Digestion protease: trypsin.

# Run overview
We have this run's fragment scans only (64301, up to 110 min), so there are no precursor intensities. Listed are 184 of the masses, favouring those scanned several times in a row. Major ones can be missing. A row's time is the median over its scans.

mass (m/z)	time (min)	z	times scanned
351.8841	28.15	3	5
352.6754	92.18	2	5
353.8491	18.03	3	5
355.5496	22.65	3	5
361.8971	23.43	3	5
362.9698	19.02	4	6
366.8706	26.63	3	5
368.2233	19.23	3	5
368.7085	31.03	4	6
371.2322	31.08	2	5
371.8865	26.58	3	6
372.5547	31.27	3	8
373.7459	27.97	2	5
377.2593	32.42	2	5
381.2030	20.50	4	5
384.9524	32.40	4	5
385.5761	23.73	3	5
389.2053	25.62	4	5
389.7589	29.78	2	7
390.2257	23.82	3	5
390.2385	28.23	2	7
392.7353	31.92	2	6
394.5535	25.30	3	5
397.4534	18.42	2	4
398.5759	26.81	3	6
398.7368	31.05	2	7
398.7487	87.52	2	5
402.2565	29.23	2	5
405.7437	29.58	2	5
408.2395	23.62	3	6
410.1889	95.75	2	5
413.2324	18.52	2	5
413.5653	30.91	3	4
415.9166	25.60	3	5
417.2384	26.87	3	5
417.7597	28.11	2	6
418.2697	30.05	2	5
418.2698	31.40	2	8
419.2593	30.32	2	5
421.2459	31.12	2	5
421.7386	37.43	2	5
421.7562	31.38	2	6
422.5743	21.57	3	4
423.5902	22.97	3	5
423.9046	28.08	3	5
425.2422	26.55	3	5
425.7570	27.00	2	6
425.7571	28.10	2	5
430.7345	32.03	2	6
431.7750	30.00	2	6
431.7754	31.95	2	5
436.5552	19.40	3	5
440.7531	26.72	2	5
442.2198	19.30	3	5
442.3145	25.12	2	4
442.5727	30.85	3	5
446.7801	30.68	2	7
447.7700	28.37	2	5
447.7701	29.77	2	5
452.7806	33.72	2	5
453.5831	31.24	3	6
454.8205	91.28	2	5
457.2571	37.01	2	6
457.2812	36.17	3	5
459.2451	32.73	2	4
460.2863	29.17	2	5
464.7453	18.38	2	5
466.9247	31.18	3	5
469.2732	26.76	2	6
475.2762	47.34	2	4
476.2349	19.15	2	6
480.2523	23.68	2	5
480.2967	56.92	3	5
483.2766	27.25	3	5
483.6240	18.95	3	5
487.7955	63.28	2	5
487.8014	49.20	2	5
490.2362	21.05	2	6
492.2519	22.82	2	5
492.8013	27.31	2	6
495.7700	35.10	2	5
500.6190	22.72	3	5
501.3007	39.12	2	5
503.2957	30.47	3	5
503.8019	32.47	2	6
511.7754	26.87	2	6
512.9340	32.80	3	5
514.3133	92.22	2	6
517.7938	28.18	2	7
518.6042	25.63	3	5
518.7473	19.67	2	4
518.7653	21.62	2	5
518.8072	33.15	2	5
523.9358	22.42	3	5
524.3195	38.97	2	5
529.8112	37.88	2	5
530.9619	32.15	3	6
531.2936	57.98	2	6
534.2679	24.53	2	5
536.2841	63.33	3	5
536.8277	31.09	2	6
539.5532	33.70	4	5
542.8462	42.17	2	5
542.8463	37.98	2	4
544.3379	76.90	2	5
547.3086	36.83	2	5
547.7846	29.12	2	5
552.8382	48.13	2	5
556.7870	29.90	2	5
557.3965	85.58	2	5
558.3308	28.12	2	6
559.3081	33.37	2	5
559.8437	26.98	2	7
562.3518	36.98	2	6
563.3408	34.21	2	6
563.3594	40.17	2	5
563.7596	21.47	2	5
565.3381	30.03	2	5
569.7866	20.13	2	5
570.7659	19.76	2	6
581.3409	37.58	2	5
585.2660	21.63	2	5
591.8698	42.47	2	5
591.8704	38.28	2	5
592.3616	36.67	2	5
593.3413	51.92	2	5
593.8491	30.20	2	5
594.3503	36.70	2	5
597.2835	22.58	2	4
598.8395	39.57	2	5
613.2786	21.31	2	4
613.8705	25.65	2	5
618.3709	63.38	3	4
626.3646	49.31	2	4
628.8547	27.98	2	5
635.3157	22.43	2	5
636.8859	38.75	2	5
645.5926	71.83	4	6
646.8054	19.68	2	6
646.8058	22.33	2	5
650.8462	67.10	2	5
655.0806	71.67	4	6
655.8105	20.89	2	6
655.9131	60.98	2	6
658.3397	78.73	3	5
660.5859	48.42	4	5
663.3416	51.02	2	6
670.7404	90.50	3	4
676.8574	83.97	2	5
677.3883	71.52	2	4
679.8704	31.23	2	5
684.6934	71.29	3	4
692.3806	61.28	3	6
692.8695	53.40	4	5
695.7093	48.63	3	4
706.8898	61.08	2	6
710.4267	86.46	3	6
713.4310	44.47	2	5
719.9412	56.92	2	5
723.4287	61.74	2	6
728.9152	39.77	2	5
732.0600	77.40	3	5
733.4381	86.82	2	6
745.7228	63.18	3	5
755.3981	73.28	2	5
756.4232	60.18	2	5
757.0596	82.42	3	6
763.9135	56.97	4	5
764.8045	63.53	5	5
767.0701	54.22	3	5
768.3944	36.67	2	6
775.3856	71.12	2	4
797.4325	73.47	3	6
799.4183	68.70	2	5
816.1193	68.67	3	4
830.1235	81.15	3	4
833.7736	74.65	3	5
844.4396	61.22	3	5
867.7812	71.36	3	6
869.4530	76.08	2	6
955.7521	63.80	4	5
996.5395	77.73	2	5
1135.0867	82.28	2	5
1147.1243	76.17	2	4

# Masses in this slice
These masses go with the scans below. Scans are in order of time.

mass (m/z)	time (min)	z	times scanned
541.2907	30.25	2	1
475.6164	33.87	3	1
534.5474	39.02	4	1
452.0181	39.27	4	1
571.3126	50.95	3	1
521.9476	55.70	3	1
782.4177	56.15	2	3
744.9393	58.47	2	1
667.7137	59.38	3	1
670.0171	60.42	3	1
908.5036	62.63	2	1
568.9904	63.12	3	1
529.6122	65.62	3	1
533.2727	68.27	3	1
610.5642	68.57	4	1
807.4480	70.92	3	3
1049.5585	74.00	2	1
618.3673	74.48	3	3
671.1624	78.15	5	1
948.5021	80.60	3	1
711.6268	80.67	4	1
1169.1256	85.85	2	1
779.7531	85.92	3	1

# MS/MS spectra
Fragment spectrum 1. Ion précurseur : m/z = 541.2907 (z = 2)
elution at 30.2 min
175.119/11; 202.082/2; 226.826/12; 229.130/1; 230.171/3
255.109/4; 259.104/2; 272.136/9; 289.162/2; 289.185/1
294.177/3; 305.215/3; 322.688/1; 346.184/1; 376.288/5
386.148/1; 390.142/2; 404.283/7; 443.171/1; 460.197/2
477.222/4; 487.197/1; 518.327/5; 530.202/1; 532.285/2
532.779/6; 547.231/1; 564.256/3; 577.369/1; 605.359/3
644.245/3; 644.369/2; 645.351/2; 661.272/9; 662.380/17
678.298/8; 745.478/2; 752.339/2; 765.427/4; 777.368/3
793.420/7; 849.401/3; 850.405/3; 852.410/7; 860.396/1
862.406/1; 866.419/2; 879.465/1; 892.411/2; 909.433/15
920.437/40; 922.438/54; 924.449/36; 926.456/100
Fragment matches:
- y1, 175.119
- internal NSG, 259.104
- y2-NH3, 272.136
- y2, 289.162
- tag ion, 305.215
- a1, 376.288
- internal NSGM, 390.142
- b1, 404.283
- y4-NH3, 460.197
- y4, 477.222
- b2, 518.327
- prec-H2O++, 532.285
- prec-NH3++, 532.779
- y5-NH3, 547.231
- y5, 564.256
- a3, 577.369
- b3, 605.359
- b4-H2O, 644.369
- b4-NH3, 645.351
- y6-NH3, 661.272
- b4, 662.380
- y6, 678.298
- a5, 765.427
- b5, 793.420
Best match: [+304.2071]-VNSGMNR (very high)

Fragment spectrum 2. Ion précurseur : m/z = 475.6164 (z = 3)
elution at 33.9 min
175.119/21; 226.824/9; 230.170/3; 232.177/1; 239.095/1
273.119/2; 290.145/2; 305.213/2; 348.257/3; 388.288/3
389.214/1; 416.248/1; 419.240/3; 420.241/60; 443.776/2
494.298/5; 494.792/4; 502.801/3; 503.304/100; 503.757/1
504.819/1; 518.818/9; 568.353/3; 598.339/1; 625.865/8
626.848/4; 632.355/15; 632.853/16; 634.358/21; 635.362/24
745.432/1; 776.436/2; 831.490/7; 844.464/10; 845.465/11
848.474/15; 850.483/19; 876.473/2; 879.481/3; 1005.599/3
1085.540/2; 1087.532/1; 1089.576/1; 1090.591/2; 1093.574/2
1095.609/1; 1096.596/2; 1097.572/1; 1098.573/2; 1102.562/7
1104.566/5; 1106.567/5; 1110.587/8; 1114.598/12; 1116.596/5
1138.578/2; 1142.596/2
Fragment matches:
- y1, 175.119
- y2-NH3, 273.119
- y2, 290.145
- tag ion, 305.213
- y3, 389.214
- b1, 420.241
- y6-H2O++, 494.298
- y6-NH3++, 494.792
- y6++, 503.304
- b4++, 518.818
- b5++, 568.353
- b6++, 625.865
- internal PSK[+304.2071]VD, 831.490
- y6, 1005.599
Best match: [+304.2071]-DPSK[+304.2071]VDR (moderate)

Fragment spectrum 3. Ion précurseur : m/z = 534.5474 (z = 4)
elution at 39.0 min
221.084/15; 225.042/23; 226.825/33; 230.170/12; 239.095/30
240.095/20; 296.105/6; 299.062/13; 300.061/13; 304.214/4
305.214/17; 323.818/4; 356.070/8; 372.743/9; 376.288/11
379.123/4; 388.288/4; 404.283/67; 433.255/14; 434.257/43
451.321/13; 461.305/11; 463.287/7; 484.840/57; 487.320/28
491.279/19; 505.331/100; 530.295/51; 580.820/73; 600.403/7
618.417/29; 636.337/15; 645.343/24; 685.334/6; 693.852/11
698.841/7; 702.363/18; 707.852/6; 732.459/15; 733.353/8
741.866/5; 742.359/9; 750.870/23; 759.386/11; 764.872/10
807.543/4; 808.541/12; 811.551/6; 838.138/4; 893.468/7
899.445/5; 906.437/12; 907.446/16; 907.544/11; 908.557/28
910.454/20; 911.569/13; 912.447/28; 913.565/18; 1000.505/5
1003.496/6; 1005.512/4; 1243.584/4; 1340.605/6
Fragment matches:
- y2++, 304.214
- tag ion, 305.214
- y3++, 372.743
- a1, 376.288
- b1, 404.283
- b2-H2O, 487.320
- b2, 505.331
- y6++, 530.295
- y7++, 580.820
- b3-H2O, 600.403
- b3, 618.417
- y8-H2O++, 636.337
- y8++, 645.343
- y9-NH3++, 693.852
- y9++, 702.363
- b4, 732.459
- y10-NH3++, 750.870
- y10++, 759.386
Best match: [+304.2071]-VTINNETGEEHK[+304.2071]R (very high)

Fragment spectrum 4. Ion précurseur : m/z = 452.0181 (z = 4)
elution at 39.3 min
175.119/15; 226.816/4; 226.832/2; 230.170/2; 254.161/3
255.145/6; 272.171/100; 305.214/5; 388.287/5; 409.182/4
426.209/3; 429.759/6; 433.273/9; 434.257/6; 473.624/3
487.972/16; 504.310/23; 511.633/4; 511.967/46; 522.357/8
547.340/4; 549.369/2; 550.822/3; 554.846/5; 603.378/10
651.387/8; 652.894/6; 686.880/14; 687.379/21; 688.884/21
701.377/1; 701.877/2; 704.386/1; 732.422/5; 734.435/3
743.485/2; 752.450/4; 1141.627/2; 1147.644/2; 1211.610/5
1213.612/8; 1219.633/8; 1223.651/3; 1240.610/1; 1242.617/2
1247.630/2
Fragment matches:
- y1, 175.119
- y2-H2O, 254.161
- y2-NH3, 255.145
- y2, 272.171
- tag ion, 305.214
- internal PGRD, 426.209
- b1, 434.257
- b7+++, 473.624
- b8+++, 511.967
- b2, 547.340
- b4++, 554.846
- b5++, 603.378
- internal K[+304.2071]PGR, 743.485
Best match: [+304.2071]-ELEK[+304.2071]PGRDPR (high)

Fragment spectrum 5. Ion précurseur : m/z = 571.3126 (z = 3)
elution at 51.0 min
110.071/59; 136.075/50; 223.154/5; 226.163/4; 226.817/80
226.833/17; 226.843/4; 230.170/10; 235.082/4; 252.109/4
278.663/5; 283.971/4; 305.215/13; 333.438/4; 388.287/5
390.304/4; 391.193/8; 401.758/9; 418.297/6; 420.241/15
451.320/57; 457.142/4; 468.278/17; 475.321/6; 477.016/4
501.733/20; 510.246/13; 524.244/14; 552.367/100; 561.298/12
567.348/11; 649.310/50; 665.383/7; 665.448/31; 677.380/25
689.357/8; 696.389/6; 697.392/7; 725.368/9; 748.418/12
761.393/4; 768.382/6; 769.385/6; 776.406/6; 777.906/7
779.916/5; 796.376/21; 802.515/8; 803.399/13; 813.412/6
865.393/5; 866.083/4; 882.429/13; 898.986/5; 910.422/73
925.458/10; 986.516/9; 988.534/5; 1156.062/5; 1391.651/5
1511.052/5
Fragment matches:
- Imm-H, 110.071
- y1++, 226.163
- internal NH, 252.109
- tag ion, 305.215
- y4++, 401.758
- b1, 420.241
- y1, 451.320
- b6++, 524.244
- y2, 552.367
- b3, 649.310
- y3, 665.448
- a4, 768.382
- b4, 796.376
- y4, 802.515
- a5, 882.429
- b5, 910.422
Best match: [+304.2071]-DNDFNHLTK[+304.2071] (very high)
Apparently also in the isolation window: [+304.2071]-IGSDAYNQGLSER [z=3] - y3 391.193, b2 475.321, y5 561.298, b4 677.380, y6 689.357, b5 748.418, y7 803.399

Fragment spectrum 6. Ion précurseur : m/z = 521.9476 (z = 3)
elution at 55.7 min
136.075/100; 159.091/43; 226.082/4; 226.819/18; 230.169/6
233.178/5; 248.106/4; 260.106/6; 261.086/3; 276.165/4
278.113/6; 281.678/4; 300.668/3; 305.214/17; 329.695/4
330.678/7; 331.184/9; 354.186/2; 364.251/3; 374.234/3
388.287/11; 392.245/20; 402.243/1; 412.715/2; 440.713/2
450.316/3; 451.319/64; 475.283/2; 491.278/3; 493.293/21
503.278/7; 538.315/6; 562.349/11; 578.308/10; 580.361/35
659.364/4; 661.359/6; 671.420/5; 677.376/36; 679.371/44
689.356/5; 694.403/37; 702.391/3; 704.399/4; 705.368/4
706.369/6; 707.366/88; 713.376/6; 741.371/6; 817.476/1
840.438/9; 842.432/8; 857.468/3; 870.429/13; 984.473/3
Fragment matches:
- Imm-Y, 136.075
- Imm-W, 159.091
- internal YN, 278.113
- y2-H2O++, 281.678
- tag ion, 305.214
- a1, 364.251
- b1, 392.245
- y1, 451.319
- a2, 493.293
- b2-H2O, 503.278
- y2-H2O, 562.349
- y2, 580.361
- y3-NH3, 677.376
- a3, 679.371
- b3-H2O, 689.356
- y3, 694.403
- b3, 707.366
- y4-NH3, 840.438
- a4, 842.432
- y4, 857.468
- b4, 870.429
- b5, 984.473
Best match: [+304.2071]-SEWYNEK[+304.2071] (very high)

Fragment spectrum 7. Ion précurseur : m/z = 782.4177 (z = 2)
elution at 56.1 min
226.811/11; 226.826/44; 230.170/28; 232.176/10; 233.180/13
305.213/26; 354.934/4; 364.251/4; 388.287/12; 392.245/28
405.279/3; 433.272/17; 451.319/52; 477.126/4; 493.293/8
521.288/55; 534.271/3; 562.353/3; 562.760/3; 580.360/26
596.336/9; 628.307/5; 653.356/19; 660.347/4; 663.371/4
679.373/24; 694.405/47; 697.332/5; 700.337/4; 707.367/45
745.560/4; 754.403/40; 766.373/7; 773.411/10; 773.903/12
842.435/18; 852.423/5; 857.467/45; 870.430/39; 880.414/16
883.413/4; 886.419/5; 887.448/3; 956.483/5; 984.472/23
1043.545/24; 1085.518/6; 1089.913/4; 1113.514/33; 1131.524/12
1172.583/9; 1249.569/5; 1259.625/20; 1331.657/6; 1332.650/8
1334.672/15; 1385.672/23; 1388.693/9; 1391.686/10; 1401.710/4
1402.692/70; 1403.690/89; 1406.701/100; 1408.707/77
Same neutral mass as scan 6, in a different charge state and at about the same time. Recurring here: scan 6's b1, b3, b4, b5, y1, y2, y3 and y4.
Fragment matches:
- tag ion, 305.213
- a1, 364.251
- b1, 392.245
- y1, 451.319
- a2, 493.293
- b2, 521.288
- y2-H2O, 562.353
- y2, 580.360
- a3, 679.373
- y3, 694.405
- b3, 707.367
- prec-H2O++, 773.411
- prec-NH3++, 773.903
- a4, 842.435
- b4-H2O, 852.423
- y4, 857.467
- b4, 870.430
- a5, 956.483
- b5, 984.472
- y5, 1043.545
- a6, 1085.518
- b6, 1113.514
- y6, 1172.583
Best match: [+304.2071]-SEWYNEK[+304.2071] (very high)

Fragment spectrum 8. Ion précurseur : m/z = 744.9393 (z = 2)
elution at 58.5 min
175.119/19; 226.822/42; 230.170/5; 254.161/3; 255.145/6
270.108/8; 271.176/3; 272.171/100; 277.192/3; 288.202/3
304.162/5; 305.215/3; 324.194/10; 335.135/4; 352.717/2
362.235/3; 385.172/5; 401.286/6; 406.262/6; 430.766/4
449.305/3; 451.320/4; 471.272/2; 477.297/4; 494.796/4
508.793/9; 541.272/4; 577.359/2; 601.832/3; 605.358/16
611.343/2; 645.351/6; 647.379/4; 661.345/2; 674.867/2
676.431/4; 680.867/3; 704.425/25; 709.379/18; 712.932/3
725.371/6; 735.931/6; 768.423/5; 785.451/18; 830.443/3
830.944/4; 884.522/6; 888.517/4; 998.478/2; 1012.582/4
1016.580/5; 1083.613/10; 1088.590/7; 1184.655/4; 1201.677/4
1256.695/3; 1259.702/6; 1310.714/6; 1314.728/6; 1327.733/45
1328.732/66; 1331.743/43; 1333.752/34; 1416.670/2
Fragment matches:
- y1, 175.119
- y2-NH3, 271.176
- y2, 288.202
- tag ion, 305.215
- internal PSAE, 385.172
- y3, 401.286
- b1, 406.262
- a2, 449.305
- b2, 477.297
- a3, 577.359
- b3, 605.358
- internal PSAELI, 611.343
- a4, 676.431
- b4, 704.425
- prec-H2O++, 735.931
- y7-NH3, 768.423
- y7, 785.451
- y8, 884.522
- b6, 888.517
- y9, 1012.582
- y10, 1083.613
- b8, 1088.590
- b9-NH3, 1184.655
- b9, 1201.677
Best match: [+304.2071]-TAQVPSAELIR (very high)

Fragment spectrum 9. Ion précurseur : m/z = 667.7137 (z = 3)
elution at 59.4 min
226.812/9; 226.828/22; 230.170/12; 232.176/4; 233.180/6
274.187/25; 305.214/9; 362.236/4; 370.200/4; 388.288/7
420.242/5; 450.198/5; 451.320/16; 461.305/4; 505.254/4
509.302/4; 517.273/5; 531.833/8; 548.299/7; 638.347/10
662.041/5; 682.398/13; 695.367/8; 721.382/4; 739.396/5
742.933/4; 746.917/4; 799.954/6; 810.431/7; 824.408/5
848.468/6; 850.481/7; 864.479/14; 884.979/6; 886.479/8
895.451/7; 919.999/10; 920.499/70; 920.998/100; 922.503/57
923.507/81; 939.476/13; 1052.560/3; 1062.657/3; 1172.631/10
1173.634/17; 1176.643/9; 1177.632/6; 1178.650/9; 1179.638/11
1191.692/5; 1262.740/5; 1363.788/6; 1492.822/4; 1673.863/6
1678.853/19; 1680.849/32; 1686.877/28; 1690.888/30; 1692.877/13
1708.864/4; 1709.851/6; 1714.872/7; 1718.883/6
Fragment matches:
- y2, 274.187
- tag ion, 305.214
- b1, 362.236
- b2, 509.302
- y4, 517.273
- y6++, 531.833
- b3, 638.347
- prec-NH3+++, 662.041
- y9++, 682.398
- b4-H2O, 721.382
- b4, 739.396
- b8++, 742.933
- y10++, 746.917
- b9++, 799.954
- b5, 810.431
- b10++, 864.479
- b6, 939.476
- b7, 1052.560
- y6, 1062.657
- y7, 1191.692
- y8, 1262.740
- y9, 1363.788
- y10, 1492.822
Best match: [+304.2071]-GFETAEIK[+304.2071]NEVR (very high)

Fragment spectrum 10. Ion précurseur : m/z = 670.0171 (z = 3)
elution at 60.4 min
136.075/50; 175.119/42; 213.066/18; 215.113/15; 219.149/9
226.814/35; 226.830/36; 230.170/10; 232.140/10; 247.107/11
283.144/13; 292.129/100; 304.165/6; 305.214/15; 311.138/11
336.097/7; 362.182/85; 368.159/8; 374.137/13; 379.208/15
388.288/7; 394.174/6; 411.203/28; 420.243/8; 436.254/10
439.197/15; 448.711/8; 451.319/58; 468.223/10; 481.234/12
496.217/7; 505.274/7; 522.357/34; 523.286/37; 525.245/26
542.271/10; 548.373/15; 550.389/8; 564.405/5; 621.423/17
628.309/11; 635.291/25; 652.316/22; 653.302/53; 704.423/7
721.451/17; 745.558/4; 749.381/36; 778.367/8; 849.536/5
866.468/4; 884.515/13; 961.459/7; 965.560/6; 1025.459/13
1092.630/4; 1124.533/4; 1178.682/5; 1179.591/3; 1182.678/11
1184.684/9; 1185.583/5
Fragment matches:
- Imm-Y, 136.075
- tag ion, 305.214
- internal PEM[+15.9949], 374.137
- b1, 436.254
- y1, 451.319
- b2-H2O, 505.274
- b2, 523.286
- y2, 550.389
- y4-NH3, 704.423
- y4, 721.451
- b4, 749.381
- y5, 884.515
- b6-CH4SO, 961.459
- b6, 1025.459
- b7, 1124.533
Best match: [+304.2071]-MSPEM[+15.9949]EVYGNVK[+304.2071] (very high)

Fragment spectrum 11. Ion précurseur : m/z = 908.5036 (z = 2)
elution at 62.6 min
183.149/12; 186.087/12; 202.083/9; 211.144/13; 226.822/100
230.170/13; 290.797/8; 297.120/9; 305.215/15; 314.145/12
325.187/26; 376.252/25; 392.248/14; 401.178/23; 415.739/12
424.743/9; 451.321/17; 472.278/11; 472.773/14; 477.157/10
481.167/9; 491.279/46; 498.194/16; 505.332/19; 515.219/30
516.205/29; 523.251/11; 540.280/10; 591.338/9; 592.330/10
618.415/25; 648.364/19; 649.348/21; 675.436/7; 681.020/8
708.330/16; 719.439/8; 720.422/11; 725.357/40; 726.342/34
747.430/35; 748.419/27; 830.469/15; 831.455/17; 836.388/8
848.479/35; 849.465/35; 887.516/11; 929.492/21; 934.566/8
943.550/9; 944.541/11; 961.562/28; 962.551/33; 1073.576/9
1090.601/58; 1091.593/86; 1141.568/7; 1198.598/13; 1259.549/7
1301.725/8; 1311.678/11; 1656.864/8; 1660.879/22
Fragment matches:
- tag ion, 305.215
- b1, 392.248
- y1, 451.321
- b2, 505.332
- b3, 618.415
- b4, 675.436
- b6, 887.516
- y5, 929.492
- b7, 944.541
- b8, 1073.576
- y7, 1141.568
- y8, 1198.598
- y9, 1311.678
Best match: [+304.2071]-SLIGPDGEQ[+0.9840]YK[+304.2071] (high)

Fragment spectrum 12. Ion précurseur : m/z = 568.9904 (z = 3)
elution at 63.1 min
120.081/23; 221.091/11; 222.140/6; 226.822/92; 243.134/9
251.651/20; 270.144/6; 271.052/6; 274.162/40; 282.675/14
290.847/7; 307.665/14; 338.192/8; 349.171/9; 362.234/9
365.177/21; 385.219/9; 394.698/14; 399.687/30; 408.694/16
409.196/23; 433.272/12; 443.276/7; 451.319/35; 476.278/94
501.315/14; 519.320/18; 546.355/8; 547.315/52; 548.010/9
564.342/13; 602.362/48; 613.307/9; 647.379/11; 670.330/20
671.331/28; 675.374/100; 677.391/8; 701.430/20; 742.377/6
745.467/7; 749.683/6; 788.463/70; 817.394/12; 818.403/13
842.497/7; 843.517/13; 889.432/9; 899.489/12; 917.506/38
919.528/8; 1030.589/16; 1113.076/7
Fragment matches:
- internal LE, 243.134
- b1, 362.234
- y3-NH3, 385.219
- b2, 476.278
- y4, 501.315
- a3, 519.320
- b3, 547.315
- y5, 602.362
- a4, 647.379
- b4, 675.374
- y6, 701.430
- b5, 788.463
- b6-H2O, 899.489
- b6, 917.506
- y9, 1030.589
Best match: [+304.2071]-GNAQLESVTVNLR (very high)

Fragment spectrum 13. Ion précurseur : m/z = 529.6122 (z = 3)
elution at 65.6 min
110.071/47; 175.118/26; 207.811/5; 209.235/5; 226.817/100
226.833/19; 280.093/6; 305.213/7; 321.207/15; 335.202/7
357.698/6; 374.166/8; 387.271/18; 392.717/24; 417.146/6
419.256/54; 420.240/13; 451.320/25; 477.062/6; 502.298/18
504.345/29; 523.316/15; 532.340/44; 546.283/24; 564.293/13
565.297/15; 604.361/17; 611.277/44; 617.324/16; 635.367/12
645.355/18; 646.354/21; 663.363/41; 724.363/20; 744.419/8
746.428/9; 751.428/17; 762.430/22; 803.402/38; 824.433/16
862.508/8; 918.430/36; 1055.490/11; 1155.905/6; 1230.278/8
Fragment matches:
- Imm-H, 110.071
- y1, 175.118
- tag ion, 305.213
- b3++, 335.202
- y3, 387.271
- b4++, 392.717
- b1, 419.256
- y4, 502.298
- a2, 504.345
- b2, 532.340
- y5, 617.324
- y6, 803.402
- y7, 918.430
- y8, 1055.490
Best match: [+304.2071]-NIHDWN[+0.9840]DLVR (very high)

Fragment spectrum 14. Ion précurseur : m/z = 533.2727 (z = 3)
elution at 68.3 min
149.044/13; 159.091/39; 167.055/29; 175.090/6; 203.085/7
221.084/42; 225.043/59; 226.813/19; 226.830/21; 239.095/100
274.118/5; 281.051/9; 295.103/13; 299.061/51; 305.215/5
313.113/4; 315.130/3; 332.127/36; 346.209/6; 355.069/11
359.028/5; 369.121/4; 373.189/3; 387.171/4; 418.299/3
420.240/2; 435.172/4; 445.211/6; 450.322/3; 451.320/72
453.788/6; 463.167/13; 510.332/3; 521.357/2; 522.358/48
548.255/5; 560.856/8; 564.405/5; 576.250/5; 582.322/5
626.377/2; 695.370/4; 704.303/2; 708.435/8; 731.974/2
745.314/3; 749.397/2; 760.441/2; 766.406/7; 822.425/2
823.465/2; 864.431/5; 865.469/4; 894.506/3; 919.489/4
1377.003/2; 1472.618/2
Fragment matches:
- Imm-W, 159.091
- a2, 175.090
- b2, 203.085
- tag ion, 305.215
- internal QAD, 315.130
- b3, 332.127
- y3-NH3++, 346.209
- internal MIQ, 373.189
- a4, 435.172
- internal AEMI, 445.211
- y1, 451.320
- b4, 463.167
- y2, 522.358
- a5, 548.255
- b5, 576.250
- b6, 704.303
- y3, 708.435
- y4, 823.465
- y5, 894.506
Best match: MAEMIQADWAK[+304.2071] (very high)

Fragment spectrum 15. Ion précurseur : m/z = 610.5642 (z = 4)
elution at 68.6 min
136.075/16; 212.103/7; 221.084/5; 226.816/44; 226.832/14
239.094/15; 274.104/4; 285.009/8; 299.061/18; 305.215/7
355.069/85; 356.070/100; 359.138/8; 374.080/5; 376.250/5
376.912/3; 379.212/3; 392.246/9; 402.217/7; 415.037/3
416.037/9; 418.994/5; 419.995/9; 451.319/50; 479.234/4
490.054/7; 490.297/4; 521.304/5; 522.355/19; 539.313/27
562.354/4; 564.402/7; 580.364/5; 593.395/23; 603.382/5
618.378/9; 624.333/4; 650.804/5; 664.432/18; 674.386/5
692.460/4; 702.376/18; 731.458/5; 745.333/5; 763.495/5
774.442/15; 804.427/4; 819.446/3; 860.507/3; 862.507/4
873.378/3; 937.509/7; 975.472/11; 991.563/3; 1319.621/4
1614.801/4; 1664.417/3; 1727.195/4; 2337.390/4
Fragment matches:
- Imm-Y, 136.075
- internal TGD, 274.104
- tag ion, 305.215
- internal PNM[+15.9949], 359.138
- b1, 392.246
- y1, 451.319
- b2-H2O, 521.304
- y2, 522.355
- b2, 539.313
- y3, 593.395
- y4, 664.432
- a3, 674.386
- b3, 702.376
- y5, 763.495
- b6, 975.472
Best match: [+304.2071]-SFYTGDLDDPNM[+15.9949]VAAAK[+304.2071] (very high)
Apparently also in the isolation window: [+304.2071]-ALEIEEM[+15.9949]QLK[+304.2071] [z=3] - y2 564.402, b3 618.378, y3 692.460, b4 731.458, b5 860.507

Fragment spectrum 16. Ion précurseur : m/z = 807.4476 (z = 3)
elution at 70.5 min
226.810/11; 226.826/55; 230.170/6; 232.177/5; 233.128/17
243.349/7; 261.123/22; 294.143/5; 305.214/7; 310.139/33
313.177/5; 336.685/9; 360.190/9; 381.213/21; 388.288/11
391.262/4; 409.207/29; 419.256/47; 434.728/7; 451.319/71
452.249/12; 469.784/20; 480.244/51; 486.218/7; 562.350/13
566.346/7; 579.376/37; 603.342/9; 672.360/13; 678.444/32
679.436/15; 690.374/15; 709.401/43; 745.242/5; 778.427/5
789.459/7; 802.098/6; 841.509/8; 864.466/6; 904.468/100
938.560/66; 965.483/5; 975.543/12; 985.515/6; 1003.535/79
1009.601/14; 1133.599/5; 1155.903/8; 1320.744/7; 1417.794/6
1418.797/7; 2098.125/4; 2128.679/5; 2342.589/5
Fragment matches:
- internal PY-CO, 233.128
- internal PY, 261.123
- tag ion, 305.214
- internal PPD, 310.139
- internal PYV, 360.190
- a1, 391.262
- internal DVPP, 409.207
- b1, 419.256
- y1, 451.319
- y5++, 469.784
- internal PPDVA, 480.244
- internal PSSVD, 486.218
- y2-NH3, 562.350
- y2, 579.376
- b3, 603.342
- b4-H2O, 672.360
- y3, 678.444
- b4, 690.374
- y10++, 709.401
- y4, 841.509
- b6, 904.468
- y5, 938.560
- a7, 975.543
- b7, 1003.535
- y6, 1009.601
- y9, 1320.744
- y10, 1417.794
- y10 M+1, 1418.797
Best match: [+304.2071]-NPSSVDVPPDVAPYVQK[+304.2071] (very high)

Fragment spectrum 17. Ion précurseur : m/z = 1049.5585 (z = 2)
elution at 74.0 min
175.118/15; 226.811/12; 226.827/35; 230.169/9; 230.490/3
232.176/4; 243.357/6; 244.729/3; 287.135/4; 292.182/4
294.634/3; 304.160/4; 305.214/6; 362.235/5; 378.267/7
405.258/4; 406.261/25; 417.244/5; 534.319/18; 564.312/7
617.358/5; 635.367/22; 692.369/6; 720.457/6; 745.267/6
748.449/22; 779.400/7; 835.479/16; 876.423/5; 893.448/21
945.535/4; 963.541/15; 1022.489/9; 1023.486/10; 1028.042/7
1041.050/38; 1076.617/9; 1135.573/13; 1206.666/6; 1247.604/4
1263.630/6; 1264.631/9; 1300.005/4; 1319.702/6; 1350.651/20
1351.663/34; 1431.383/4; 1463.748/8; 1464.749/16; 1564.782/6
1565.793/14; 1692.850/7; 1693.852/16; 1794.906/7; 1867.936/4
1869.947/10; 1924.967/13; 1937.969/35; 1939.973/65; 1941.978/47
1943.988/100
Fragment matches:
- y1, 175.118
- y2-NH3, 287.135
- y2, 304.160
- tag ion, 305.214
- a1, 378.267
- b1, 406.261
- y3, 417.244
- b2, 534.319
- y4, 564.312
- b3-H2O, 617.358
- b3, 635.367
- y6, 692.369
- a4, 720.457
- b4, 748.449
- y7, 779.400
- b5, 835.479
- y8-NH3, 876.423
- y8, 893.448
- b6-H2O, 945.535
- b6, 963.541
- y9, 1022.489
- y9 M+1, 1023.486
- prec-NH3++, 1041.050
- b7, 1076.617
- y10, 1135.573
- y11, 1263.630
- y11 M+1, 1264.631
- b9, 1319.702
- y12, 1350.651
- b11, 1463.748
- y14, 1564.782
- y15, 1692.850
Best match: [+304.2071]-TQTLSQLENSGAFIER (very high)

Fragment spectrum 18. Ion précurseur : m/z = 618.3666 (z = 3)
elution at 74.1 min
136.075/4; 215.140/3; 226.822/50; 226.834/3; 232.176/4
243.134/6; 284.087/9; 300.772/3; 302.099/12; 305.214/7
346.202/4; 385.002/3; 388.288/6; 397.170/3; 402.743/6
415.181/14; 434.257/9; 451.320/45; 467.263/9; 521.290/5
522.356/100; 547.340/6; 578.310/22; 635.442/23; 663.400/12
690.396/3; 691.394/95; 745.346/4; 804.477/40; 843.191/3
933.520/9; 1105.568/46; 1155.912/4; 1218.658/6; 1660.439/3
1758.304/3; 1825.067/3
Fragment matches:
- internal IQ[+0.9840]-CO, 215.140
- internal IQ[+0.9840], 243.134
- internal Q[+0.9840]GD, 302.099
- tag ion, 305.214
- internal IQ[+0.9840]GD, 415.181
- b1, 434.257
- y1, 451.320
- b2, 521.290
- y2, 522.356
- b3, 578.310
- y3, 635.442
- a4, 663.400
- b4, 691.394
- b5, 804.477
- b6, 933.520
- b8, 1105.568
- b9, 1218.658
Best match: [+304.2071]-ESGIIQ[+0.9840]GDLIAK[+304.2071] (very high)

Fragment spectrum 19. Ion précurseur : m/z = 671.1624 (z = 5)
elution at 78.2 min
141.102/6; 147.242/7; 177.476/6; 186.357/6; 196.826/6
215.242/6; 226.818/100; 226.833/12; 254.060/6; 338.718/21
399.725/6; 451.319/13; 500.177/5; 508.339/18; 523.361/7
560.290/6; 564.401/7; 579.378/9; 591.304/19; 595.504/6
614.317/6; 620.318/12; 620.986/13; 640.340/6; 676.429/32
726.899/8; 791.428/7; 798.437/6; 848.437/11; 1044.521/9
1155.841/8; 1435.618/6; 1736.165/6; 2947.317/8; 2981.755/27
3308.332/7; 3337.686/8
Fragment matches:
- y4++, 338.718
- y1, 451.319
- y2, 508.339
- y3, 579.378
- b3, 591.304
- y4, 676.429
- b8++, 726.899
- b10++, 848.437
Best match: [+304.2071]-DGNINDSK[+304.2071]ENYVEFTEVLPAGK[+304.2071] (high)

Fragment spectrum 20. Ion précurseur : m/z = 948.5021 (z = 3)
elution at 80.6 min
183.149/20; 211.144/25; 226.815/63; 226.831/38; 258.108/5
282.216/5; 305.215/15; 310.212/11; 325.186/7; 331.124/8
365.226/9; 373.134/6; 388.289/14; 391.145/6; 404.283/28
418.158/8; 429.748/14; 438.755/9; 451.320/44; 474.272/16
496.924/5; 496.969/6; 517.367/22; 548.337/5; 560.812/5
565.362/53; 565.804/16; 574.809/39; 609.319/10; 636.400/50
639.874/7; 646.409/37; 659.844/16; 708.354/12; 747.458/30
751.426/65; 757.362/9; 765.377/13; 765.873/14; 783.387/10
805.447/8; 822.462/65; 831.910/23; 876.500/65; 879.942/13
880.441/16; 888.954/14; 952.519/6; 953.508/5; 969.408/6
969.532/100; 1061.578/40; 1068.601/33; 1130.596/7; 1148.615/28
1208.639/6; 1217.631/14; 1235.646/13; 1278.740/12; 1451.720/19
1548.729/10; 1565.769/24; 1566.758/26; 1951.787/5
Fragment matches:
- internal PL-CO, 183.149
- internal PL, 211.144
- internal ADA, 258.108
- tag ion, 305.215
- internal PLV, 310.212
- internal NPL, 325.186
- internal TDN, 331.124
- internal SSTD, 391.145
- b1, 404.283
- internal STDN, 418.158
- y1, 451.320
- b2, 517.367
- y2-NH3, 548.337
- y2, 565.362
- y3, 636.400
- y9++, 639.874
- b3, 646.409
- b4, 747.458
- y4, 751.426
- y5, 822.462
- b5, 876.500
- y6, 969.532
- b7, 1061.578
- y7, 1068.601
- b8-H2O, 1130.596
- b8, 1148.615
- b9-H2O, 1217.631
- b9, 1235.646
- y9, 1278.740
- b11, 1451.720
- b12-NH3, 1548.729
- b12, 1565.769
Best match: [+304.2071]-VLETEANSSTDNPLVFADANK[+304.2071] (very high)

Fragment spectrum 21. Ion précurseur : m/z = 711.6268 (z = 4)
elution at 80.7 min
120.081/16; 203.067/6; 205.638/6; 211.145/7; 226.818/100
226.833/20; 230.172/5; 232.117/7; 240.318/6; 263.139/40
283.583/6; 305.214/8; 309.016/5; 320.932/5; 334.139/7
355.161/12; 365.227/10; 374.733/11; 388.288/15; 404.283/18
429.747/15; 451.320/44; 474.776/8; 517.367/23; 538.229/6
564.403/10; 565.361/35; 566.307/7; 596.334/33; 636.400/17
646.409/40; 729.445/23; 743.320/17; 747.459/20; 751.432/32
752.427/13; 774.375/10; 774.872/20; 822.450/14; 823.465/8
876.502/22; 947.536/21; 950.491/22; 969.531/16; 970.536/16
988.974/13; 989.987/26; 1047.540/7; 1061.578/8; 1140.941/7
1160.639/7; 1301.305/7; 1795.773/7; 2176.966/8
The same neutral mass as scan 20, at another charge and at about the same time. Shared peaks include that scan's b4, b5, b7, y1, y2, y3, y4 and y6.
Fragment matches:
- Imm-F, 120.081
- tag ion, 305.214
- internal FAD, 334.139
- b1, 404.283
- y1, 451.320
- b2, 517.367
- y2, 565.361
- y3, 636.400
- b3, 646.409
- b4-H2O, 729.445
- b4, 747.459
- y4, 751.432
- b5, 876.502
- b6, 947.536
- y6, 969.531
- y6 M+1, 970.536
- b7, 1061.578
Best match: [+304.2071]-VLETEANSSTDNPLVFADANK[+304.2071] (very high)

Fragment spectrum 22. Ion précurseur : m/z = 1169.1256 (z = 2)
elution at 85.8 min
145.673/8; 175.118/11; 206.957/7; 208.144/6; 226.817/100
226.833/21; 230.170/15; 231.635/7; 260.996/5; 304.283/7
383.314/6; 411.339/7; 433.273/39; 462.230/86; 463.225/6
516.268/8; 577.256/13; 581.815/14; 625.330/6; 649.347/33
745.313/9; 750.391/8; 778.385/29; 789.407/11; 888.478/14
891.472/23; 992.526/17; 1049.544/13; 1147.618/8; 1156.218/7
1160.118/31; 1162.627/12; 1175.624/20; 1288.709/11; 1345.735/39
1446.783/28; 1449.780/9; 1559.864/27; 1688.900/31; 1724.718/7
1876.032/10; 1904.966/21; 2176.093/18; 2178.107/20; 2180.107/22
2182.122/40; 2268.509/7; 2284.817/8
Fragment matches:
- y1, 175.118
- b1, 433.273
- y4, 462.230
- y5, 577.256
- b3, 649.347
- a4, 750.391
- b4, 778.385
- y7, 789.407
- y8, 888.478
- b5, 891.472
- b6, 992.526
- b7, 1049.544
- prec-H2O++, 1160.118
- b8, 1162.627
- y11, 1175.624
- y12, 1288.709
- y13, 1345.735
- y14, 1446.783
- b11, 1449.780
- y15, 1559.864
- y16, 1688.900
- b15, 1876.032
- y18, 1904.966
Best match: [+304.2071]-QTDELTGLSSLVVLDSAER (very high)

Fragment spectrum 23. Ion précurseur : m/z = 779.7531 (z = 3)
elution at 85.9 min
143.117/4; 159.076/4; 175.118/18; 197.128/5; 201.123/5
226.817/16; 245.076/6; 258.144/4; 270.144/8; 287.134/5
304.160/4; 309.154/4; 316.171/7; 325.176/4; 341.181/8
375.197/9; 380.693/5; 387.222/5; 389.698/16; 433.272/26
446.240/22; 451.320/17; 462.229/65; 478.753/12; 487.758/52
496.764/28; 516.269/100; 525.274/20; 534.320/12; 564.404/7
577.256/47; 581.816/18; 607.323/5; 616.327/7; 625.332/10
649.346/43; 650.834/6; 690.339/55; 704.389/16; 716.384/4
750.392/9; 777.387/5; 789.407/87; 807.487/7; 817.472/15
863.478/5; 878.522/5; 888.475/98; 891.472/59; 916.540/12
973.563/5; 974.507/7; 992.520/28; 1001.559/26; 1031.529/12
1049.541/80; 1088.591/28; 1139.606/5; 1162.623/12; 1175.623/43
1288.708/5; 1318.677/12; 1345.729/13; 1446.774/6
Same neutral mass as scan 22, in a different charge state and at about the same time. Recurring here: scan 22's y4, y5, y7, y8, y11, y12, y13 and y14.
Fragment matches:
- internal TG, 159.076
- y1, 175.118
- internal LS, 201.123
- internal DE, 245.076
- internal GLS, 258.144
- y2-NH3, 287.134
- y2, 304.160
- y3, 375.197
- internal SSLV, 387.222
- b1, 433.272
- y4, 462.229
- b2, 534.320
- y5, 577.256
- b3, 649.346
- y6, 690.339
- y7, 789.407
- a5, 863.478
- y8, 888.475
- b5, 891.472
- b6-H2O, 974.507
- b6, 992.520
- y9, 1001.559
- b7-H2O, 1031.529
- b7, 1049.541
- y10, 1088.591
- b8, 1162.623
- y11, 1175.623
- y12, 1288.708
- b10-H2O, 1318.677
- y13, 1345.729
- y14, 1446.774
Best match: [+304.2071]-QTDELTGLSSLVVLDSAER (very high)

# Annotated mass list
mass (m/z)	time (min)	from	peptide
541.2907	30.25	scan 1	[+304.2071]-VNSGMNR
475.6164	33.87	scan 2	[+304.2071]-DPSK[+304.2071]VDR (uncertain)
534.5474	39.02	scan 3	[+304.2071]-VTINNETGEEHK[+304.2071]R
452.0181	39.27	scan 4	[+304.2071]-ELEK[+304.2071]PGRDPR
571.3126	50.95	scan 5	[+304.2071]-DNDFNHLTK[+304.2071]
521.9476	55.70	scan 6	[+304.2071]-SEWYNEK[+304.2071]
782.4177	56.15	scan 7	[+304.2071]-SEWYNEK[+304.2071]
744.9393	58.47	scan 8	[+304.2071]-TAQVPSAELIR
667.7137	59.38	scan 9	[+304.2071]-GFETAEIK[+304.2071]NEVR
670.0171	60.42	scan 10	[+304.2071]-MSPEM[+15.9949]EVYGNVK[+304.2071]
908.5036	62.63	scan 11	[+304.2071]-SLIGPDGEQ[+0.9840]YK[+304.2071]
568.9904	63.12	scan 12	[+304.2071]-GNAQLESVTVNLR
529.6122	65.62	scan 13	[+304.2071]-NIHDWN[+0.9840]DLVR
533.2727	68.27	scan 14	MAEMIQADWAK[+304.2071]
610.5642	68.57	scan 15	[+304.2071]-SFYTGDLDDPNM[+15.9949]VAAAK[+304.2071]
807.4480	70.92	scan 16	[+304.2071]-NPSSVDVPPDVAPYVQK[+304.2071]
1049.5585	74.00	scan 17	[+304.2071]-TQTLSQLENSGAFIER
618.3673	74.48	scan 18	[+304.2071]-ESGIIQ[+0.9840]GDLIAK[+304.2071]
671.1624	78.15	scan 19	[+304.2071]-DGNINDSK[+304.2071]ENYVEFTEVLPAGK[+304.2071]
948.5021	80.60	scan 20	[+304.2071]-VLETEANSSTDNPLVFADANK[+304.2071]
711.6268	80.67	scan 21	[+304.2071]-VLETEANSSTDNPLVFADANK[+304.2071]
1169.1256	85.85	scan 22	[+304.2071]-QTDELTGLSSLVVLDSAER
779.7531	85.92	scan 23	[+304.2071]-QTDELTGLSSLVVLDSAER